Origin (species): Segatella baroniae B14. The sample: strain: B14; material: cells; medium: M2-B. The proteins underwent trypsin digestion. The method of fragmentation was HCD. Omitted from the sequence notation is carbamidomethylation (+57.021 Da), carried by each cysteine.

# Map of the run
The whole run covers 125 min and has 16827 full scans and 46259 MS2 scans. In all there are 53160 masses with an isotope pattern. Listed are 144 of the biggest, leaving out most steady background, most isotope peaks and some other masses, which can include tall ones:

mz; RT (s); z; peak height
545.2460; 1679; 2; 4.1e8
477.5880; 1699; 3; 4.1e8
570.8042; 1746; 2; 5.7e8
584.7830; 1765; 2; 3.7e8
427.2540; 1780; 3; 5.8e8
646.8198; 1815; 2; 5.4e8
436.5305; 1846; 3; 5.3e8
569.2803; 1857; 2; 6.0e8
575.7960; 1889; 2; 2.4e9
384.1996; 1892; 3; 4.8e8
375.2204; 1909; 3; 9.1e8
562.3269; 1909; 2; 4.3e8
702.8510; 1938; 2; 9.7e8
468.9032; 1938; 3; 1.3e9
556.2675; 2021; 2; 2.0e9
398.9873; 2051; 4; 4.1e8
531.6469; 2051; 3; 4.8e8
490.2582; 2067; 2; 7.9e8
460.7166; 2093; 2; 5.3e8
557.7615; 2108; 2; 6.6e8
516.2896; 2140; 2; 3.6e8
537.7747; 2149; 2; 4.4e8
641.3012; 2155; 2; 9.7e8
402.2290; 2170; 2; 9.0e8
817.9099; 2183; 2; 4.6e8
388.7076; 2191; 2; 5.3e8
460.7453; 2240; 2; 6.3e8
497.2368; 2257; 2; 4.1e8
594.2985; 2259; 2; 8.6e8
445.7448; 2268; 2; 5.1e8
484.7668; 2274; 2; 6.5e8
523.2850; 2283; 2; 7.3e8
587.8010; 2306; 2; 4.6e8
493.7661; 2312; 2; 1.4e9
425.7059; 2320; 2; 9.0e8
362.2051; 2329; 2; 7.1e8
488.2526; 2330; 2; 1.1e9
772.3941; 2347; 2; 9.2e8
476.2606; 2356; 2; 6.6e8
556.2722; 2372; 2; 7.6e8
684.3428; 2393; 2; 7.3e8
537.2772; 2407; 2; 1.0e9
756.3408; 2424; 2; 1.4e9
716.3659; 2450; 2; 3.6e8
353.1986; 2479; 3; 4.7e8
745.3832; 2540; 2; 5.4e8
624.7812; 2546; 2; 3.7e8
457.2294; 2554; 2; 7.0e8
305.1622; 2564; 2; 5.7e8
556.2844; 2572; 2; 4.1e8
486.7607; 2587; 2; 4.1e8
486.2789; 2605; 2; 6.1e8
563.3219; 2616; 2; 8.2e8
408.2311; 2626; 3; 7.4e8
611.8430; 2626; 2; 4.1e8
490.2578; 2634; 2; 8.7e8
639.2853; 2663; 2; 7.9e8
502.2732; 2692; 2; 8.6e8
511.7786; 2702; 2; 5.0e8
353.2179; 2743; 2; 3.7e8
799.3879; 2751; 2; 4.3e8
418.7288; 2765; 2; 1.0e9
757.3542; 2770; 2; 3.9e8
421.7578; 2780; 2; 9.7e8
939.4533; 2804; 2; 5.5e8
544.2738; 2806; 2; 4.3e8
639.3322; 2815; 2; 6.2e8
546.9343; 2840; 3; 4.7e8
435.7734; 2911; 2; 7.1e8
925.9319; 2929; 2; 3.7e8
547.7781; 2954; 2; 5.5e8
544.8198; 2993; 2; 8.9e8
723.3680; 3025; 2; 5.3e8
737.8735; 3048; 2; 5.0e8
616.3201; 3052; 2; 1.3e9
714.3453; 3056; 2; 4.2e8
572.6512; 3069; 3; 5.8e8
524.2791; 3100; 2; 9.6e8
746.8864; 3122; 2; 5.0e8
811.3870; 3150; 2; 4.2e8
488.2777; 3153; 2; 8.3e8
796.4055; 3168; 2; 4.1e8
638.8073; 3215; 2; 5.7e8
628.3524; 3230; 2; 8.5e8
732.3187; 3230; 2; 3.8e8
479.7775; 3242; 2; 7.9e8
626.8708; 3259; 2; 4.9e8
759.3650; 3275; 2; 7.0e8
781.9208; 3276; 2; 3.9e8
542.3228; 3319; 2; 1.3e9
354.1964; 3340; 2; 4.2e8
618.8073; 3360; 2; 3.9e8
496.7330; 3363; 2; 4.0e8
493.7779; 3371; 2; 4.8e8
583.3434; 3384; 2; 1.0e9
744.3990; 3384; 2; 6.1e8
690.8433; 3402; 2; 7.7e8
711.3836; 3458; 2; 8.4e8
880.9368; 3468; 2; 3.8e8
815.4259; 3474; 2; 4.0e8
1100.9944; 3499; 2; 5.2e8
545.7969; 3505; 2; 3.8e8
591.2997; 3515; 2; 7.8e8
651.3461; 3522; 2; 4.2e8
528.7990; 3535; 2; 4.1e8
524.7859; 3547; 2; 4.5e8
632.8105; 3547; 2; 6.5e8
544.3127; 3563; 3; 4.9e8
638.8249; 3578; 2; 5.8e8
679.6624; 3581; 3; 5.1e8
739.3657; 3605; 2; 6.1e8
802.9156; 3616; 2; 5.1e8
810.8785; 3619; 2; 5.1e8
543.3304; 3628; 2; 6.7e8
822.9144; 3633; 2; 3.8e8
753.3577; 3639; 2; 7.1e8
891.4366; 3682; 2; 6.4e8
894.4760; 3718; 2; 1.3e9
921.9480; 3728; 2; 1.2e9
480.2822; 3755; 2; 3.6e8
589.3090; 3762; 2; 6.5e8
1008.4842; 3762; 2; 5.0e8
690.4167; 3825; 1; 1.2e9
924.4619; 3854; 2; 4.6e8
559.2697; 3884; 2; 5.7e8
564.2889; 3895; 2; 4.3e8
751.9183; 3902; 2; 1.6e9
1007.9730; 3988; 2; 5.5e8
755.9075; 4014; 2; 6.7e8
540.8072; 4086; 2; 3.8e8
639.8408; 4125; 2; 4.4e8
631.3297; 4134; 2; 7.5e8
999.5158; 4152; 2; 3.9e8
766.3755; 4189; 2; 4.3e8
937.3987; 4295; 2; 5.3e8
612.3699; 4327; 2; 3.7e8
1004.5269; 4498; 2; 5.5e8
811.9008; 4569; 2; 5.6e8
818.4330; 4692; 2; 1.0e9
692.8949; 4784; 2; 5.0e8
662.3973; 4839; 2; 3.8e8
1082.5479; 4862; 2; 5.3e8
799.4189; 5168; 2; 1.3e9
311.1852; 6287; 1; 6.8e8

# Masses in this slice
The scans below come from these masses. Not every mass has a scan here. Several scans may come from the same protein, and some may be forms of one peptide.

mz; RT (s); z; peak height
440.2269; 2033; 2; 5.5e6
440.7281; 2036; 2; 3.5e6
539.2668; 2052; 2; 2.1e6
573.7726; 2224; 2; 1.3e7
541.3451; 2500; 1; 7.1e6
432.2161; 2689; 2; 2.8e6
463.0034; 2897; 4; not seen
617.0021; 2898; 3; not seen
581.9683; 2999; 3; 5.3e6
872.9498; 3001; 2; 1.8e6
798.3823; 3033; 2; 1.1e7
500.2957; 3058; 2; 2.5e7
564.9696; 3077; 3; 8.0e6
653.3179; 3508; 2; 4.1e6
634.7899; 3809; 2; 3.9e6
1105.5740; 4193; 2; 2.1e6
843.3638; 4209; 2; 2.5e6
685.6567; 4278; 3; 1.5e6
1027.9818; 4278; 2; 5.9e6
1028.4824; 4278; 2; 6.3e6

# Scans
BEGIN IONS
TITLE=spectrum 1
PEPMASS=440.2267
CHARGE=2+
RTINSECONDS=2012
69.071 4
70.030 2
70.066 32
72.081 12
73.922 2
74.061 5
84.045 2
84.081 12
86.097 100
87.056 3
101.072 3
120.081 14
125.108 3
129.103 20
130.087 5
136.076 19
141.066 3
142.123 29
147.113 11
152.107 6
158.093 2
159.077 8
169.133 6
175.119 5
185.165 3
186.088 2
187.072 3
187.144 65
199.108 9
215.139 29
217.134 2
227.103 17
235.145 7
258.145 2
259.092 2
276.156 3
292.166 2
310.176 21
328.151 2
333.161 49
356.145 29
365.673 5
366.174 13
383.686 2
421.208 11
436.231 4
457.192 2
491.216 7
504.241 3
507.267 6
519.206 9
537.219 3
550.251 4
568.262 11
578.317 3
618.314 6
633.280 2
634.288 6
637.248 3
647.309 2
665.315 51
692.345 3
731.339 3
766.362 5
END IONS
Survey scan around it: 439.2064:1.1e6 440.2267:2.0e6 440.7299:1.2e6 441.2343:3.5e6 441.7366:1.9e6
Peak annotations: 147.113 = y1, 310.176 = y2, 568.262 = y4, 665.315 = y5, 333.161 = y5++, 766.362 = y6, 383.686 = y6++, 215.139 = b2, 129.103 = y1-H2O, 130.087 = y1-NH3, 292.166 = y2-H2O, 421.208 = y3-H2O, 550.251 = y4-H2O, 647.309 = y5-H2O, 187.144 = a2, 199.108 = int TP, 227.103 = int PE, 259.092 = int EE, 328.151 = int TPE, 356.145 = int PEE, 457.192 = int TPEE, 519.206 = int PEEY, 70.066 = immonium P, 74.061 = immonium T, 84.045 = immonium E-H2O, 84.081 = immonium K-NH3, 86.097 = immonium L/I, 136.076 = immonium Y
Putative peptide: ITPEEYK (80%)
From: Phosphohexomutase (PBR_1766, D8DYE5, Segatella baroniae), if the peptide is right

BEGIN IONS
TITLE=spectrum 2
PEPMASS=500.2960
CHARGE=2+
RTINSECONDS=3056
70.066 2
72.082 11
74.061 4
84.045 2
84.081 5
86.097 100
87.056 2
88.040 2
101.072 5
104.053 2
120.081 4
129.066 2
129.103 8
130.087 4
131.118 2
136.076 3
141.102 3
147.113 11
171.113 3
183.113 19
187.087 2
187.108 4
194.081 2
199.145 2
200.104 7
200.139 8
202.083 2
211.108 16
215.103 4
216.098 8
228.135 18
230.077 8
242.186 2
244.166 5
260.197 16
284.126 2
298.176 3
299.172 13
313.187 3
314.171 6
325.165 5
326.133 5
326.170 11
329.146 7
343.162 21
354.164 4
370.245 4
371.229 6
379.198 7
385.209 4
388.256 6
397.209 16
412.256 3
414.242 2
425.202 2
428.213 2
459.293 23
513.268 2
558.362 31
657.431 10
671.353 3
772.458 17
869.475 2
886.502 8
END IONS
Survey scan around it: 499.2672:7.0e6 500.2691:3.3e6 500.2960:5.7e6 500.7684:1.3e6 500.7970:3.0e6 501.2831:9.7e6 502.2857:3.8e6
Peak annotations: 147.113 = y1, 260.197 = y2, 388.256 = y3, 459.293 = y4, 558.362 = y5, 657.431 = y6, 772.458 = y7, 886.502 = y8, 228.135 = b2, 343.162 = b3, 129.103 = y1-H2O, 130.087 = y1-NH3, 242.186 = y2-H2O, 370.245 = y3-H2O, 371.229 = y3-NH3, 869.475 = y8-NH3, 211.108 = b2-NH3, 326.133 = b3-NH3, 425.202 = b4-NH3, 200.139 = a2, 171.113 = int VA, 187.108 = int DV-CO, 199.145 = int VV, 200.104 = int AQ, 202.083 = int ND-CO, 215.103 = int DV, 230.077 = int ND, 299.172 = int VAQ, 313.187 = int AQL, 314.171 = int DVV, 329.146 = int NDV, 385.209 = int DVVA, 412.256 = int VAQL, 428.213 = int NDVV, 72.082 = immonium V, 84.045 = immonium Q-NH3, 84.081 = immonium K-NH3, 86.097 = immonium L/I, 87.056 = immonium N, 88.040 = immonium D, 101.072 = immonium Q
Putative peptide: LNDVVAQLK (99%)
From: Phosphohexomutase (PBR_1766, D8DYE5, Segatella baroniae)

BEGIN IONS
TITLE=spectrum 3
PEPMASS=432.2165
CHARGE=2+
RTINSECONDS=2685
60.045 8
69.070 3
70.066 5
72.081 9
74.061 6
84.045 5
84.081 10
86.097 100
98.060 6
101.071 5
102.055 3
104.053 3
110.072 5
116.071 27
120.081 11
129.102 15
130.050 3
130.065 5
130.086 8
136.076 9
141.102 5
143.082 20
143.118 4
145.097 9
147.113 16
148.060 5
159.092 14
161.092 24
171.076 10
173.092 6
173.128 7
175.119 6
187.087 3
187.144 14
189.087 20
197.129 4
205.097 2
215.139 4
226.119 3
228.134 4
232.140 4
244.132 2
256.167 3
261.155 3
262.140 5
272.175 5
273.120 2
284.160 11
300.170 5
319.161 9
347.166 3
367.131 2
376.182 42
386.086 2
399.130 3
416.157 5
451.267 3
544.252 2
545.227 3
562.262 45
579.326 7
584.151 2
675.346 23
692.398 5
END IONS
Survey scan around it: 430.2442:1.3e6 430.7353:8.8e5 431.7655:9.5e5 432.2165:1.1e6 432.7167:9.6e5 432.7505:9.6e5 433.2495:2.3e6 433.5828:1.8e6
Peak annotations: 147.113 = y1, 262.140 = y2, 319.161 = y3, 376.182 = y4, 562.262 = y5, 675.346 = y6, 189.087 = b2, 129.102 = y1-H2O, 130.086 = y1-NH3, 244.132 = y2-H2O, 544.252 = y5-H2O, 273.120 = y5-NH3++, 171.076 = b2-H2O, 284.160 = b3-H2O, 60.045 = a1, 161.092 = a2, 187.144 = int TL-CO, 197.129 = int TL-H2O, 215.139 = int TL, 272.175 = int LW-CO, 300.170 = int LW, 416.157 = int WGGD, 74.061 = immonium T, 84.081 = immonium K-NH3, 86.097 = immonium L/I, 159.092 = immonium W
Putative peptide: STLWGGDK (99%)
From: Phosphohexomutase (PBR_1766, D8DYE5, Segatella baroniae)

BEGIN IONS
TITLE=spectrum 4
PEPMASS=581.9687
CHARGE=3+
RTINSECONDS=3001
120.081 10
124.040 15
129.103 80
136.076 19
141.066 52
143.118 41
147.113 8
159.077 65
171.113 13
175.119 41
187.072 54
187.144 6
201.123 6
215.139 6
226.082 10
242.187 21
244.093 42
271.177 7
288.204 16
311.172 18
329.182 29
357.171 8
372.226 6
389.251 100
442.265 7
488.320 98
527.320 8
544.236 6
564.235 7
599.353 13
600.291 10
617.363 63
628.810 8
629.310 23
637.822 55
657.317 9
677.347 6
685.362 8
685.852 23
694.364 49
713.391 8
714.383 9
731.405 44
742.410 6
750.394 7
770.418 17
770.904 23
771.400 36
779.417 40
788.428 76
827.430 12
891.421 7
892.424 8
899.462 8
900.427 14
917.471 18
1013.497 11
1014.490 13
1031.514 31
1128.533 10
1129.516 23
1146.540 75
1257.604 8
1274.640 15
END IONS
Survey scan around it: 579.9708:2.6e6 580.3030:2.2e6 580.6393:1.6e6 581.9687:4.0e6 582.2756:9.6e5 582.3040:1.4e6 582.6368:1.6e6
Peak annotations: 175.119 = y1, 288.204 = y2, 389.251 = y3, 488.320 = y4, 617.363 = y5, 731.405 = y6, 788.428 = y7, 917.471 = y8, 1031.514 = y9, 1146.540 = y10, 1274.640 = y11, 637.822 = y11++, 694.364 = y12++, 779.417 = y14++, 187.072 = b2, 244.093 = b3, 713.391 = b7, 827.430 = b8, 1013.497 = b10, 271.177 = y2-NH3, 372.226 = y3-NH3, 599.353 = y5-H2O, 714.383 = y6-NH3, 770.418 = y7-H2O, 771.400 = y7-NH3, 899.462 = y8-H2O, 1014.490 = y9-NH3, 1128.533 = y10-H2O, 1129.516 = y10-NH3, 1257.604 = y11-NH3, 628.810 = y11-H2O++, 629.310 = y11-NH3++, 685.362 = y12-H2O++, 685.852 = y12-NH3++, 770.904 = y14-NH3++, 226.082 = b3-H2O, 159.077 = a2, 143.118 = int GI-CO, 171.113 = int GI, 187.144 = int TL-CO, 201.123 = int VT, 215.139 = int TL, 242.187 = int LK
Putative peptide: GEGILKDNEGNEVTLR (99%)
From: Phosphohexomutase (PBR_1766, D8DYE5, Segatella baroniae)

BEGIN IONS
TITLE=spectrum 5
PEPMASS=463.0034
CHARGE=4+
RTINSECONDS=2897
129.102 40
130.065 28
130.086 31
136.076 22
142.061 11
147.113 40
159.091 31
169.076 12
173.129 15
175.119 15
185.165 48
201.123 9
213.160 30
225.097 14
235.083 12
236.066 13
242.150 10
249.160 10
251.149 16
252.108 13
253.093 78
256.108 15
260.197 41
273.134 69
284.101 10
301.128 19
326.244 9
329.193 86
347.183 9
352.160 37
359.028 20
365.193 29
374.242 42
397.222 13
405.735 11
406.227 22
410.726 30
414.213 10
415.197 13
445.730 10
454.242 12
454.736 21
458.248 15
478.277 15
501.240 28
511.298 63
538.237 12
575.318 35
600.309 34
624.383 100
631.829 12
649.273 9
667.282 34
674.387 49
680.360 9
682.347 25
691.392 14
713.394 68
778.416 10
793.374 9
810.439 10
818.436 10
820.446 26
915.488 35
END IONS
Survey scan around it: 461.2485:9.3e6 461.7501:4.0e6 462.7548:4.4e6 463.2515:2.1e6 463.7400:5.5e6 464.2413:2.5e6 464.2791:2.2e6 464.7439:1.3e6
Peak annotations: 175.119 = y1, 818.436 = y7, 915.488 = y8, 458.248 = y8++, 713.394 = y6-H2O, 631.829 = y11-NH3++, 680.360 = b6-H2O
Putative peptide: QQLSIQVHPSDEIAKR (60%)
From: Phosphohexomutase (PBR_1766, D8DYE5, Segatella baroniae), if the peptide is right
Probably co-isolated: DHVWELK/2 at m/z 463.74, with 147.113 = y1, 253.093 = b2, 260.197 = y2, 352.160 = b3, 538.237 = b4, 575.318 = y4, 667.282 = b5, 674.387 = y5

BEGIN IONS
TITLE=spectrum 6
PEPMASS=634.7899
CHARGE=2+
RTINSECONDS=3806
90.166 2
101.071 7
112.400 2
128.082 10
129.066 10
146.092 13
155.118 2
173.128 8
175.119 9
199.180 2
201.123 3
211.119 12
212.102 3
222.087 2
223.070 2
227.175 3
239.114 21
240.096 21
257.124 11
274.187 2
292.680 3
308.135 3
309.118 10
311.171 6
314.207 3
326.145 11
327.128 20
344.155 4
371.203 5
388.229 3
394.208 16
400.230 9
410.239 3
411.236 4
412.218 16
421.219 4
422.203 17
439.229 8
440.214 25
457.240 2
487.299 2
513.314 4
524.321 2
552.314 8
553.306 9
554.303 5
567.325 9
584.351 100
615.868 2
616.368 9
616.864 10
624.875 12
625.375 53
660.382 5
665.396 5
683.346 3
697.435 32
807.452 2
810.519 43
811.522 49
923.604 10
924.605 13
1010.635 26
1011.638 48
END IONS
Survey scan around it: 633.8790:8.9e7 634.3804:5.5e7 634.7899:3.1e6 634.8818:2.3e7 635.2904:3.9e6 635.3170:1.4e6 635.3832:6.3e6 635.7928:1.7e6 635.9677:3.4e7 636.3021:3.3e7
Peak annotations: 175.119 = y1, 400.230 = y4, 513.314 = y5, 660.382 = y6, 807.452 = y7
Putative peptide: EGDCFFLPAGR (75%)
From: Phosphohexomutase (PBR_1766, D8DYE5, Segatella baroniae), if the peptide is right
Probably co-isolated: QQSILIPVNVR/2 at m/z 633.88, with 257.124 = b2, 274.187 = y2, 344.155 = b3, 388.229 = y3, 457.240 = b4, 487.299 = y4, 584.351 = y5, 697.435 = y6, 810.519 = y7, 923.604 = y8, 1010.635 = y9

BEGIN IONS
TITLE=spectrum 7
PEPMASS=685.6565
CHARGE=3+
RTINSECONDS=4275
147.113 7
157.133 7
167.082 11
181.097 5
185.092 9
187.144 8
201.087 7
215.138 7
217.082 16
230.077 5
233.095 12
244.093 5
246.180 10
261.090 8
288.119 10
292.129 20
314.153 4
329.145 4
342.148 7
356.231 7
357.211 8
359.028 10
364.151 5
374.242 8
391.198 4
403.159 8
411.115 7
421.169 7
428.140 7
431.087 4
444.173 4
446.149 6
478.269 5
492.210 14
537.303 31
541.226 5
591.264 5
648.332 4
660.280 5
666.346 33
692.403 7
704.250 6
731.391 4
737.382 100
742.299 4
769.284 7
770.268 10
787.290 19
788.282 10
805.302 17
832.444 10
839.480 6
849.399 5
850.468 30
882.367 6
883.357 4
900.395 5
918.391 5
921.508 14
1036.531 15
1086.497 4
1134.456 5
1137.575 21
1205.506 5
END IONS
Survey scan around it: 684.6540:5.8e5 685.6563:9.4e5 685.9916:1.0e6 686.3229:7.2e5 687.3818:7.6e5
Peak annotations: 147.113 = y1, 246.180 = y2, 374.242 = y3, 537.303 = y4, 666.346 = y5, 737.382 = y6, 850.468 = y7, 921.508 = y8, 1036.531 = y9, 1137.575 = y10, 261.090 = b2, 704.250 = b6, 805.302 = b7, 918.391 = b8, 1134.456 = b10, 1205.506 = b11, 356.231 = y3-H2O, 357.211 = y3-NH3, 648.332 = y5-H2O, 832.444 = y7-H2O, 342.148 = b3-H2O, 787.290 = b7-H2O, 788.282 = b7-NH3, 233.095 = a2, 187.144 = int TI-CO, 201.087 = int AE, 215.138 = int TI, 217.082 = int DT, 230.077 = int DN, 288.119 = int TDA, 292.129 = int YQ, 329.145 = int VDN, 364.151 = int AEY, 391.198 = int YQV, 403.159 = int EYQ-H2O, 421.169 = int EYQ, 444.173 = int VDND, 446.149 = int DNDT, 492.210 = int AEYQ
Putative peptide: EMVDNDTITDAIAEYQVK (99%)
From: Phosphohexomutase (PBR_1766, D8DYE5, Segatella baroniae)

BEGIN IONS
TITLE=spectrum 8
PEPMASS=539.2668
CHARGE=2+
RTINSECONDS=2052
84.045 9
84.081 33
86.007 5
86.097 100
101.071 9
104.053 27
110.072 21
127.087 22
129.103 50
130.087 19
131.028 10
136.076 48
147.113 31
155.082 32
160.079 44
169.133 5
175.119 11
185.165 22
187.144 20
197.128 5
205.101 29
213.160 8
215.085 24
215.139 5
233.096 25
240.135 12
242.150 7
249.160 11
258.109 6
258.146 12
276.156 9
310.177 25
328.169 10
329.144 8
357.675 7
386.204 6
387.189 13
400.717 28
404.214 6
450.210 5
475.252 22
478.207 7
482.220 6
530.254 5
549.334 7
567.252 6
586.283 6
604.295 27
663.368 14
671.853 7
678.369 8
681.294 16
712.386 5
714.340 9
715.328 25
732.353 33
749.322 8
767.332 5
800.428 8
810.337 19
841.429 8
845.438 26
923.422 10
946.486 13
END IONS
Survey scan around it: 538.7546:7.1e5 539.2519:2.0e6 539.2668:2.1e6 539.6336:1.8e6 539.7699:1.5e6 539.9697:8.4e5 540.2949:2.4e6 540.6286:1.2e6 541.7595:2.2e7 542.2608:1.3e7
Peak annotations: 147.113 = y1, 276.156 = y2, 404.214 = y3, 475.252 = y4, 604.295 = y5, 732.353 = y6, 845.438 = y7, 946.486 = y8, 233.096 = b2, 129.103 = y1-H2O, 130.087 = y1-NH3, 258.146 = y2-H2O, 386.204 = y3-H2O, 387.189 = y3-NH3, 586.283 = y5-H2O, 714.340 = y6-H2O, 715.328 = y6-NH3, 357.675 = y6-H2O++, 215.085 = b2-H2O, 328.169 = b3-H2O, 205.101 = a2, 187.144 = int TI-CO, 197.128 = int TI-H2O, 215.139 = int TI, 242.150 = int IQ, 258.109 = int QE, 329.144 = int QEA, 84.045 = immonium E-H2O, 84.081 = immonium K-NH3, 86.097 = immonium L/I, 101.071 = immonium Q, 104.053 = immonium M
Putative peptide: MTIQEAQEK (99%)
From: MazG nucleotide pyrophosphohydrolase domain protein (PBR_0065, D8DXN2, Segatella baroniae)
Probably co-isolated: GPIENYNDR/2 at m/z 539.25, with 155.082 = b2, 175.119 = y1, 567.252 = y4, 681.294 = y5, 810.337 = y6, 923.422 = y7

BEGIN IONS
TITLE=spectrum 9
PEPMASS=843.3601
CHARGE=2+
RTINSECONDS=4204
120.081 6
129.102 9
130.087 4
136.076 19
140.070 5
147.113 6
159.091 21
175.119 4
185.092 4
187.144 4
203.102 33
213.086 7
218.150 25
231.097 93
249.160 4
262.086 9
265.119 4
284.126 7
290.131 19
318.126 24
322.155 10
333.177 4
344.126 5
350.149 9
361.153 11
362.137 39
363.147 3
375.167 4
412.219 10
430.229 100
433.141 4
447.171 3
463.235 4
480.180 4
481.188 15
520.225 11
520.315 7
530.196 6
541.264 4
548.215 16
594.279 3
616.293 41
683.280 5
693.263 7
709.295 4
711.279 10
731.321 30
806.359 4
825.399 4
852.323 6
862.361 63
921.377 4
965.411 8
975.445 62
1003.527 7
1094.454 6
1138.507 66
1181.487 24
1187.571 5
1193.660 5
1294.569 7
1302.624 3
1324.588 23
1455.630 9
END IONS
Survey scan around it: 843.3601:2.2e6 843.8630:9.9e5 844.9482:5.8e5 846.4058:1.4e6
Peak annotations: 147.113 = y1, 218.150 = y2, 333.177 = y3, 430.229 = y4, 616.293 = y6, 731.321 = y7, 862.361 = y8, 975.445 = y9, 1138.507 = y10, 1324.588 = y11, 1455.630 = y12, 231.097 = b2, 362.137 = b3, 548.215 = b4, 711.279 = b5, 129.102 = y1-H2O, 130.087 = y1-NH3, 412.219 = y4-H2O, 541.264 = y5-H2O, 213.086 = b2-H2O, 344.126 = b3-H2O, 693.263 = b5-H2O, 806.359 = b6-H2O, 203.102 = a2, 520.225 = a4, 683.280 = a5, 284.126 = int GEP, 290.131 = int MW-CO, 318.126 = int MW, 322.155 = int WY-CO, 350.149 = int WY, 433.141 = int MDGE, 447.171 = int EMW, 463.235 = int WYI, 481.188 = int MWY, 136.076 = immonium Y, 159.091 = immonium W
Putative peptide: TEMWYIMDGEPDAK (99%)
From: Phosphohexomutase (PBR_1766, D8DYE5, Segatella baroniae)
Probably co-isolated: AGYTLSELCDEWSR/2 at m/z 843.87, with 175.119 = y1, 965.411 = y7, 1094.454 = y8, 1181.487 = y9, 1294.569 = y10

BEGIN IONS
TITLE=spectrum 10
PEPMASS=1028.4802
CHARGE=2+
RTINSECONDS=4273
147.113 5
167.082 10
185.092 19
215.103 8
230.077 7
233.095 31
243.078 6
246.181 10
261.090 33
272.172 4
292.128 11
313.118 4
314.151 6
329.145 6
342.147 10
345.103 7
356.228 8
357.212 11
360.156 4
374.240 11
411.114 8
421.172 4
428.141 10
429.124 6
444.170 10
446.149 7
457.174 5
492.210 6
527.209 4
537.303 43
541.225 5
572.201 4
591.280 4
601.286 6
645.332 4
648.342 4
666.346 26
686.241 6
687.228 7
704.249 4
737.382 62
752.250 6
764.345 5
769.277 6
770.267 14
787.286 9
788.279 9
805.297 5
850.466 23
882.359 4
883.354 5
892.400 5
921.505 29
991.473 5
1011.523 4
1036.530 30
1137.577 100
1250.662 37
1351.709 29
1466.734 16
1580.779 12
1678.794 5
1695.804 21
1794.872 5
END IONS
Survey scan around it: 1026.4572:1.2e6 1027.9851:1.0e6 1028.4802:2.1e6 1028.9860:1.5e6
Peak annotations: 147.113 = y1, 246.181 = y2, 374.240 = y3, 537.303 = y4, 666.346 = y5, 737.382 = y6, 850.466 = y7, 921.505 = y8, 1036.530 = y9, 1137.577 = y10, 1250.662 = y11, 1351.709 = y12, 1466.734 = y13, 1580.779 = y14, 1695.804 = y15, 1794.872 = y16, 261.090 = b2, 360.156 = b3, 704.249 = b6, 805.297 = b7, 356.228 = y3-H2O, 357.212 = y3-NH3, 243.078 = b2-H2O, 342.147 = b3-H2O, 457.174 = b4-H2O, 572.201 = b5-NH3, 686.241 = b6-H2O, 687.228 = b6-NH3, 787.286 = b7-H2O, 788.279 = b7-NH3, 233.095 = a2, 215.103 = int VD, 230.077 = int DN, 292.128 = int YQ, 329.145 = int VDN, 345.103 = int DND, 421.172 = int EYQ, 444.170 = int VDND, 446.149 = int DNDT, 492.210 = int AEYQ
Putative peptide: EMVDNDTITDAIAEYQVK picked at isotope +1 (99%)
From: Phosphohexomutase (PBR_1766, D8DYE5, Segatella baroniae)

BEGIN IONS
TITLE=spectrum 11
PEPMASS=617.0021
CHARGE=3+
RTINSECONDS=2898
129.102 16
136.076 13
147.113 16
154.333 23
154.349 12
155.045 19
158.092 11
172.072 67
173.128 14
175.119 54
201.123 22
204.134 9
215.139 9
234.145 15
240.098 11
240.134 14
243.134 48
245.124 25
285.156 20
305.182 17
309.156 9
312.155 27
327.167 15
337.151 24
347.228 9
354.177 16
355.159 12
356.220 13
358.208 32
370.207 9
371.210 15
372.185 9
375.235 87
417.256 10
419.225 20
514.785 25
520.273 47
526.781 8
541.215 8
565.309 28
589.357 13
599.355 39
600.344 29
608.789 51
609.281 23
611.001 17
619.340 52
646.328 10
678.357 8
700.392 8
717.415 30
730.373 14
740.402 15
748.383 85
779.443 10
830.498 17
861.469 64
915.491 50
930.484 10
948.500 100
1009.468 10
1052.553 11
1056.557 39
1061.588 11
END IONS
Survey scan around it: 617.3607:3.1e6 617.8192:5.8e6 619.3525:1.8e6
Peak annotations: 175.119 = y1, 915.491 = y8, 1052.553 = y9, 526.781 = y9++, 740.402 = y13++, 370.207 = b3, 158.092 = y1-NH3, 599.355 = y5-NH3, 240.098 = b2-NH3, 779.443 = b7-H2O, 611.001 = precursor-H2O+++
Putative peptide: QQLSIQVHPSDEIAKR (90%)
From: Phosphohexomutase (PBR_1766, D8DYE5, Segatella baroniae)
Probably co-isolated: GNLSLEVTNTGK/2 at m/z 616.83, with 147.113 = y1, 172.072 = b2, 204.134 = y2, 285.156 = b3, 305.182 = y3, 372.185 = b4, 419.225 = y4, 520.273 = y5, 619.340 = y6, 748.383 = y7, 861.469 = y8, 948.500 = y9, 1061.588 = y10

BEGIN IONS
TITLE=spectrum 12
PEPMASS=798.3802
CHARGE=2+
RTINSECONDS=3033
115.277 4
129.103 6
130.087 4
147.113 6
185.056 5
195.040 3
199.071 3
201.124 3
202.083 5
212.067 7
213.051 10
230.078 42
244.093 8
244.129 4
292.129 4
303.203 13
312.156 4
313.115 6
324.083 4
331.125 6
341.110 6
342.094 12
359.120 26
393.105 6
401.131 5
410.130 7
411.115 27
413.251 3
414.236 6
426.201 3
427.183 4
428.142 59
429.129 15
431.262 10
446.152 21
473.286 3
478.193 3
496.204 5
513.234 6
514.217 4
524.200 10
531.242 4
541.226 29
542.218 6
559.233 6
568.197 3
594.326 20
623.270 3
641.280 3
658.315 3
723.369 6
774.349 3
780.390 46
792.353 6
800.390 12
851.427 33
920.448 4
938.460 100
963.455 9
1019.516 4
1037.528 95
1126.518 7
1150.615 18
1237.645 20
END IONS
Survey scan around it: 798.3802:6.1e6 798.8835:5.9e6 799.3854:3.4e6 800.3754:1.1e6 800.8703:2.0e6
Peak annotations: 147.113 = y1, 303.203 = y3, 431.262 = y4, 594.326 = y5, 723.369 = y6, 780.390 = y7, 851.427 = y8, 938.460 = y9, 1037.528 = y10, 1150.615 = y11, 1237.645 = y12, 230.078 = b2, 359.120 = b3, 446.152 = b4, 559.233 = b5, 129.103 = y1-H2O, 130.087 = y1-NH3, 413.251 = y4-H2O, 414.236 = y4-NH3, 920.448 = y9-H2O, 1019.516 = y10-H2O, 212.067 = b2-H2O, 213.051 = b2-NH3, 341.110 = b3-H2O, 342.094 = b3-NH3, 428.142 = b4-H2O, 429.129 = b4-NH3, 541.226 = b5-H2O, 641.280 = b6-NH3, 202.083 = a2, 331.125 = a3, 531.242 = a5, 201.124 = int SI, 244.093 = int NE, 292.129 = int YQ, 478.193 = int GEYQ
Putative peptide: DNESIVSAGEYQGVK (99%)
From: Phosphohexomutase (PBR_1766, D8DYE5, Segatella baroniae)

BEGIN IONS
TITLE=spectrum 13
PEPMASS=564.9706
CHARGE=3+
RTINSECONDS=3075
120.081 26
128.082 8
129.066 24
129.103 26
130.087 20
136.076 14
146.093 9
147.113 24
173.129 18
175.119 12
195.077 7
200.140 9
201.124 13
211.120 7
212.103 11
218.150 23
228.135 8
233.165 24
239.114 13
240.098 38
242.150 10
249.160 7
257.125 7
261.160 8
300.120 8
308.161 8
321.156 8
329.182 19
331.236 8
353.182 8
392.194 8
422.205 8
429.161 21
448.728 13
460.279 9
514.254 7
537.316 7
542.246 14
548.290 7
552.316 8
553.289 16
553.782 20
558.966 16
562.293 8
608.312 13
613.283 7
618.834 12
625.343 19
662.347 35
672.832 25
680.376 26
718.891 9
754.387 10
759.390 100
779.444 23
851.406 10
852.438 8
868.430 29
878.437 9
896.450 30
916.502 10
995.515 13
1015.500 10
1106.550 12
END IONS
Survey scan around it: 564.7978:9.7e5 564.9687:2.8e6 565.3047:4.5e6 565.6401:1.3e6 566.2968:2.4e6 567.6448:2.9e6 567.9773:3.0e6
Compared with scan 11, this peptide measures about 156.09 Da lighter. Shifted by that mass, divided by the ion's charge: scan 11's y8 to 759.390 (y7 here), y9 to 896.450 (y8 here), y9++ to 448.728 (y8++ here).
Peak annotations: 147.113 = y1, 218.150 = y2, 331.236 = y3, 460.279 = y4, 759.390 = y7, 896.450 = y8, 448.728 = y8++, 995.515 = y9, 562.293 = y10++, 618.834 = y11++, 718.891 = y13++, 257.125 = b2, 129.103 = y1-H2O, 130.087 = y1-NH3, 200.140 = y2-H2O, 201.124 = y2-NH3, 878.437 = y8-H2O, 1106.550 = y10-NH3, 553.782 = y10-NH3++, 239.114 = b2-H2O, 240.098 = b2-NH3, 353.182 = b3-NH3, 552.316 = b5-H2O, 680.376 = b6-H2O, 779.444 = b7-H2O, 916.502 = b8-H2O, 608.312 = b11-H2O++, 672.832 = b12-H2O++, 558.966 = precursor-H2O+++, 228.135 = int QV, 242.150 = int QL, 300.120 = int PSD, 329.182 = int QLS, 429.161 = int PSDE, 542.246 = int PSDEI, 613.283 = int PSDEIA
Putative peptide: QQLSIQVHPSDEIAK (99%)
From: Phosphohexomutase (PBR_1766, D8DYE5, Segatella baroniae)

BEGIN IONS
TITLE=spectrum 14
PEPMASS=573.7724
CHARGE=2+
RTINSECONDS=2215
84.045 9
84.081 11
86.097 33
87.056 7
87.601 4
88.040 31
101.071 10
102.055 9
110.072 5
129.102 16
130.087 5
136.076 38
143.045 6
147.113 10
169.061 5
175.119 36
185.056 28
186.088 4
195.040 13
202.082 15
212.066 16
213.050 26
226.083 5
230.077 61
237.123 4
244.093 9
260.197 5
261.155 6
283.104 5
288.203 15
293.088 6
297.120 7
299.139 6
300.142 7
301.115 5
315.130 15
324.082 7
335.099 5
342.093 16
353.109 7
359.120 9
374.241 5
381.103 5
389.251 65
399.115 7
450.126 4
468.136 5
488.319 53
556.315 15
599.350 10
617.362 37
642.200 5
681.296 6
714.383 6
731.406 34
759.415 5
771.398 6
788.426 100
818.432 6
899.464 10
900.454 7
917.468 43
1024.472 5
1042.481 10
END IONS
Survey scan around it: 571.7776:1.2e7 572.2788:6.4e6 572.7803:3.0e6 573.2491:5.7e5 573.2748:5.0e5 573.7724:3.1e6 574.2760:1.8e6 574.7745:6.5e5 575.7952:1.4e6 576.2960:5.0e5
Relative to scan 4, the neutral mass is about 597.35 Da lighter. Shared peaks include scan 4's y1, y2, y3, y4, y5, y6, y7 and y8. Moved by the same mass: scan 4's b8 to 230.077 (b2 here).
Peak annotations: 175.119 = y1, 288.203 = y2, 389.251 = y3, 488.319 = y4, 617.362 = y5, 731.406 = y6, 788.426 = y7, 917.468 = y8, 230.077 = b2, 359.120 = b3, 599.350 = y5-H2O, 714.383 = y6-NH3, 771.398 = y7-NH3, 899.464 = y8-H2O, 212.066 = b2-H2O, 213.050 = b2-NH3, 342.093 = b3-NH3, 399.115 = b4-NH3, 642.200 = b6-NH3, 88.040 = a1, 202.082 = a2, 226.083 = int NE-H2O, 244.093 = int NE, 283.104 = int NEG-H2O, 301.115 = int NEG, 84.045 = immonium E-H2O, 86.097 = immonium L/I, 87.056 = immonium N, 102.055 = immonium E
Putative peptide: DNEGNEVTLR (99%)
From: Phosphohexomutase (PBR_1766, D8DYE5, Segatella baroniae)

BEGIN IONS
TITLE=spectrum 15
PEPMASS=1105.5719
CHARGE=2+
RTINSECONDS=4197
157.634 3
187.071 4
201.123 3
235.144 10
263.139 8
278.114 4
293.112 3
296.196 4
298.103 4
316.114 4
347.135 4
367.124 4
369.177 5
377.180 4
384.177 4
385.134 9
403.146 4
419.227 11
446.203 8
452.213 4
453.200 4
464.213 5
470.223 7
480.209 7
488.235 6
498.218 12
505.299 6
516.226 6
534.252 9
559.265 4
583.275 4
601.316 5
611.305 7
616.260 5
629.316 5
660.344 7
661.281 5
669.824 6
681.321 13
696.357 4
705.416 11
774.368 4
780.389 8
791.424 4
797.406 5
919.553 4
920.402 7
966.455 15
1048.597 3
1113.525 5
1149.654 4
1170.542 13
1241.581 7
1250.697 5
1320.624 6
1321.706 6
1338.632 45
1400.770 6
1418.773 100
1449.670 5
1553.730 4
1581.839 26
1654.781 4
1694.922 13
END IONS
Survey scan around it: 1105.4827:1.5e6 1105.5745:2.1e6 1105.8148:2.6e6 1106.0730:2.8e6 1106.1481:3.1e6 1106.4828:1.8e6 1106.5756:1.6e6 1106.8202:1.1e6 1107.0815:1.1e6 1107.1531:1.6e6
Peak annotations: 505.299 = y5, 705.416 = y7, 919.553 = y9, 1048.597 = y10, 1250.697 = y12, 1321.706 = y13, 1418.773 = y14, 1581.839 = y15, 791.424 = y15++, 1694.922 = y16, 187.071 = b2, 316.114 = b3, 403.146 = b4, 516.226 = b5, 629.316 = b6, 1400.770 = y14-H2O, 298.103 = b3-H2O, 385.134 = b4-H2O, 498.218 = b5-H2O, 611.305 = b6-H2O, 774.368 = b7-H2O, 488.235 = a5, 601.316 = a6, 201.123 = int SI
Putative peptide: EGESILYPATTETITVSGTIK (99%)
From: Phosphohexomutase (PBR_1766, D8DYE5, Segatella baroniae)

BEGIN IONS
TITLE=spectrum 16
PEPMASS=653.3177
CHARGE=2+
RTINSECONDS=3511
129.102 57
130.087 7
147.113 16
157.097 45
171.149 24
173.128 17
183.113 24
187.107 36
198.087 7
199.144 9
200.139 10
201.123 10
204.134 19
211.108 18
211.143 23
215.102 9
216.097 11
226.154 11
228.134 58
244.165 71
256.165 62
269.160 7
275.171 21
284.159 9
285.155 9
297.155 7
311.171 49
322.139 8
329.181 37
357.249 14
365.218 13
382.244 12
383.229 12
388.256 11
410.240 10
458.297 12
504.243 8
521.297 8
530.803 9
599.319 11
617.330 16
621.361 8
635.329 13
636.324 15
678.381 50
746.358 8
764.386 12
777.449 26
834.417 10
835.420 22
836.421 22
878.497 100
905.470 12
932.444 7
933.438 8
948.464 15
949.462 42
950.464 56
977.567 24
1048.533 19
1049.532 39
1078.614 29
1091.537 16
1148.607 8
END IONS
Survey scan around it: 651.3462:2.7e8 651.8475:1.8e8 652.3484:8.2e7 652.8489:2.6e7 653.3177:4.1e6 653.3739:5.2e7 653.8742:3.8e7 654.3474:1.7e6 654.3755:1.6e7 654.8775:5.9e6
Peak annotations: 147.113 = y1, 905.470 = y8, 1091.537 = y10, 215.102 = b2, 129.102 = y1-H2O, 130.087 = y1-NH3, 187.107 = a2
Putative peptide: DVGESWEISGVK (90%)
From: Phosphohexomutase (PBR_1766, D8DYE5, Segatella baroniae)
Probably co-isolated: LNTVTVGYTLPK/2 at m/z 653.38, with 228.134 = b2, 244.165 = y2, 329.181 = b3, 357.249 = y3, 458.297 = y4, 621.361 = y5, 678.381 = y6, 777.449 = y7, 878.497 = y8, 977.567 = y9, 1078.614 = y10

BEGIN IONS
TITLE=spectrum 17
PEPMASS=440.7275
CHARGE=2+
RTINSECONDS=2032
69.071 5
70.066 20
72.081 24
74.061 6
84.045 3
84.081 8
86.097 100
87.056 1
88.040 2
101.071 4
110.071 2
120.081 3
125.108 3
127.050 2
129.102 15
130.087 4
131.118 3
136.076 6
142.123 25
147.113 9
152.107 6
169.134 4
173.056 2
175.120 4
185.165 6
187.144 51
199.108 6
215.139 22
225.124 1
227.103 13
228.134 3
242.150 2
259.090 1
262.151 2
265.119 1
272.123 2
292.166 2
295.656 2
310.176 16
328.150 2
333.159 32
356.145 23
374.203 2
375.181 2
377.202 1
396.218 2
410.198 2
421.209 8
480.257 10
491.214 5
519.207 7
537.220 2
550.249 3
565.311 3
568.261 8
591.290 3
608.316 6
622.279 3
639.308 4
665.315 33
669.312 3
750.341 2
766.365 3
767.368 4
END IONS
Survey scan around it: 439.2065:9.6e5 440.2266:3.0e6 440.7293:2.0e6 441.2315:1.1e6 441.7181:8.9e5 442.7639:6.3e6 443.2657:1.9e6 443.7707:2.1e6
Peak annotations: 147.113 = y1, 310.176 = y2, 568.261 = y4, 665.315 = y5, 333.159 = y5++, 766.365 = y6, 215.139 = b2, 129.102 = y1-H2O, 130.087 = y1-NH3, 292.166 = y2-H2O, 421.209 = y3-H2O, 550.249 = y4-H2O, 187.144 = a2, 199.108 = int TP, 227.103 = int PE, 328.150 = int TPE, 356.145 = int PEE, 519.207 = int PEEY, 70.066 = immonium P, 74.061 = immonium T, 84.045 = immonium E-H2O, 84.081 = immonium K-NH3, 86.097 = immonium L/I, 136.076 = immonium Y, 767.368 = y6 13C
Putative peptide: ITPEEYK picked at isotope +1 (98%)
From: Phosphohexomutase (PBR_1766, D8DYE5, Segatella baroniae)

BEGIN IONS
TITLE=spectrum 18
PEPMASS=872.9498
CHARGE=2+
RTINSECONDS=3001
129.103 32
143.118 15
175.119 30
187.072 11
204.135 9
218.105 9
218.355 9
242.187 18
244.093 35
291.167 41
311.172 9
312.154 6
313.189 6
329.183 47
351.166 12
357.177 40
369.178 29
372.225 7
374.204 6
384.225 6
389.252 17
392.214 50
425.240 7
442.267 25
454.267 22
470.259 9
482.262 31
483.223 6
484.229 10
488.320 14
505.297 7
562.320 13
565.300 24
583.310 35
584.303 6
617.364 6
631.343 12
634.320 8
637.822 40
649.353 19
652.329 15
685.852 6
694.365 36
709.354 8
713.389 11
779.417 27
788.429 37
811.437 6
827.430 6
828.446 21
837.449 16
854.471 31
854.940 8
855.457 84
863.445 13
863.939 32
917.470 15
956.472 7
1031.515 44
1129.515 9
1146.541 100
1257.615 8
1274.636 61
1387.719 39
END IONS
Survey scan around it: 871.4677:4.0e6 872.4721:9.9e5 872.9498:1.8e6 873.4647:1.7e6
Peak annotations: 175.119 = y1, 389.252 = y3, 488.320 = y4, 617.364 = y5, 788.429 = y7, 917.470 = y8, 1031.515 = y9, 1146.541 = y10, 1274.636 = y11, 637.822 = y11++, 1387.719 = y12, 694.365 = y12++, 779.417 = y14++, 187.072 = b2, 244.093 = b3, 357.177 = b4, 470.259 = b5, 713.389 = b7, 827.430 = b8, 956.472 = b9, 372.225 = y3-NH3, 1129.515 = y10-NH3, 1257.615 = y11-NH3, 685.852 = y12-NH3++, 329.183 = a4, 442.267 = a5, 863.445 = precursor-H2O++, 863.939 = precursor-NH3++, 242.187 = int LK
Putative peptide: GEGILKDNEGNEVTLR picked at isotope +1 (99%)
From: Phosphohexomutase (PBR_1766, D8DYE5, Segatella baroniae)

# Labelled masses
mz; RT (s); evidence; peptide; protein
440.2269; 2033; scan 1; ITPEEYK (uncertain); Phosphohexomutase (D8DYE5), if the peptide is right
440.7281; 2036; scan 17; ITPEEYK picked at isotope +1; Phosphohexomutase (D8DYE5)
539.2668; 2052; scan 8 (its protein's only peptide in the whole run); MTIQEAQEK; MazG nucleotide pyrophosphohydrolase domain protein (D8DXN2) (rests on one peptide)
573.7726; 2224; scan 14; DNEGNEVTLR; Phosphohexomutase (D8DYE5)
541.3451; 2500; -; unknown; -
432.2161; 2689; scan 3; STLWGGDK; Phosphohexomutase (D8DYE5)
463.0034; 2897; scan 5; QQLSIQVHPSDEIAKR (uncertain); Phosphohexomutase (D8DYE5), if the peptide is right
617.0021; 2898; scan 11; QQLSIQVHPSDEIAKR; Phosphohexomutase (D8DYE5)
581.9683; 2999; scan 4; GEGILKDNEGNEVTLR; Phosphohexomutase (D8DYE5)
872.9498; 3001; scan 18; GEGILKDNEGNEVTLR picked at isotope +1; Phosphohexomutase (D8DYE5)
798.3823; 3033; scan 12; DNESIVSAGEYQGVK; Phosphohexomutase (D8DYE5)
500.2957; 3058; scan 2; LNDVVAQLK; Phosphohexomutase (D8DYE5)
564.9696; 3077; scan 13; QQLSIQVHPSDEIAK; Phosphohexomutase (D8DYE5)
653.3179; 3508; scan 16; DVGESWEISGVK; Phosphohexomutase (D8DYE5)
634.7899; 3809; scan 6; EGDCFFLPAGR (uncertain); Phosphohexomutase (D8DYE5), if the peptide is right
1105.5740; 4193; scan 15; EGESILYPATTETITVSGTIK; Phosphohexomutase (D8DYE5)
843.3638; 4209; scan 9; TEMWYIMDGEPDAK; Phosphohexomutase (D8DYE5)
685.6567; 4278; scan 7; EMVDNDTITDAIAEYQVK; Phosphohexomutase (D8DYE5)
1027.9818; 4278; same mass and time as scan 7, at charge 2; EMVDNDTITDAIAEYQVK; Phosphohexomutase (D8DYE5)
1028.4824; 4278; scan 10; EMVDNDTITDAIAEYQVK picked at isotope +1; Phosphohexomutase (D8DYE5)

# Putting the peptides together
- Scans 2, 3, 4, 7, 9, 10, 11, 12, 13, 14, 15, 16, 17 and 18: 12 peptides of Phosphohexomutase (PBR_1766, D8DYE5, Segatella baroniae). These scans cover residues 12-19, 32-67, 94-109, 117-130, 139-163 and 278-314 of its 320 residues. Scans 1, 5 and 6 may belong here too.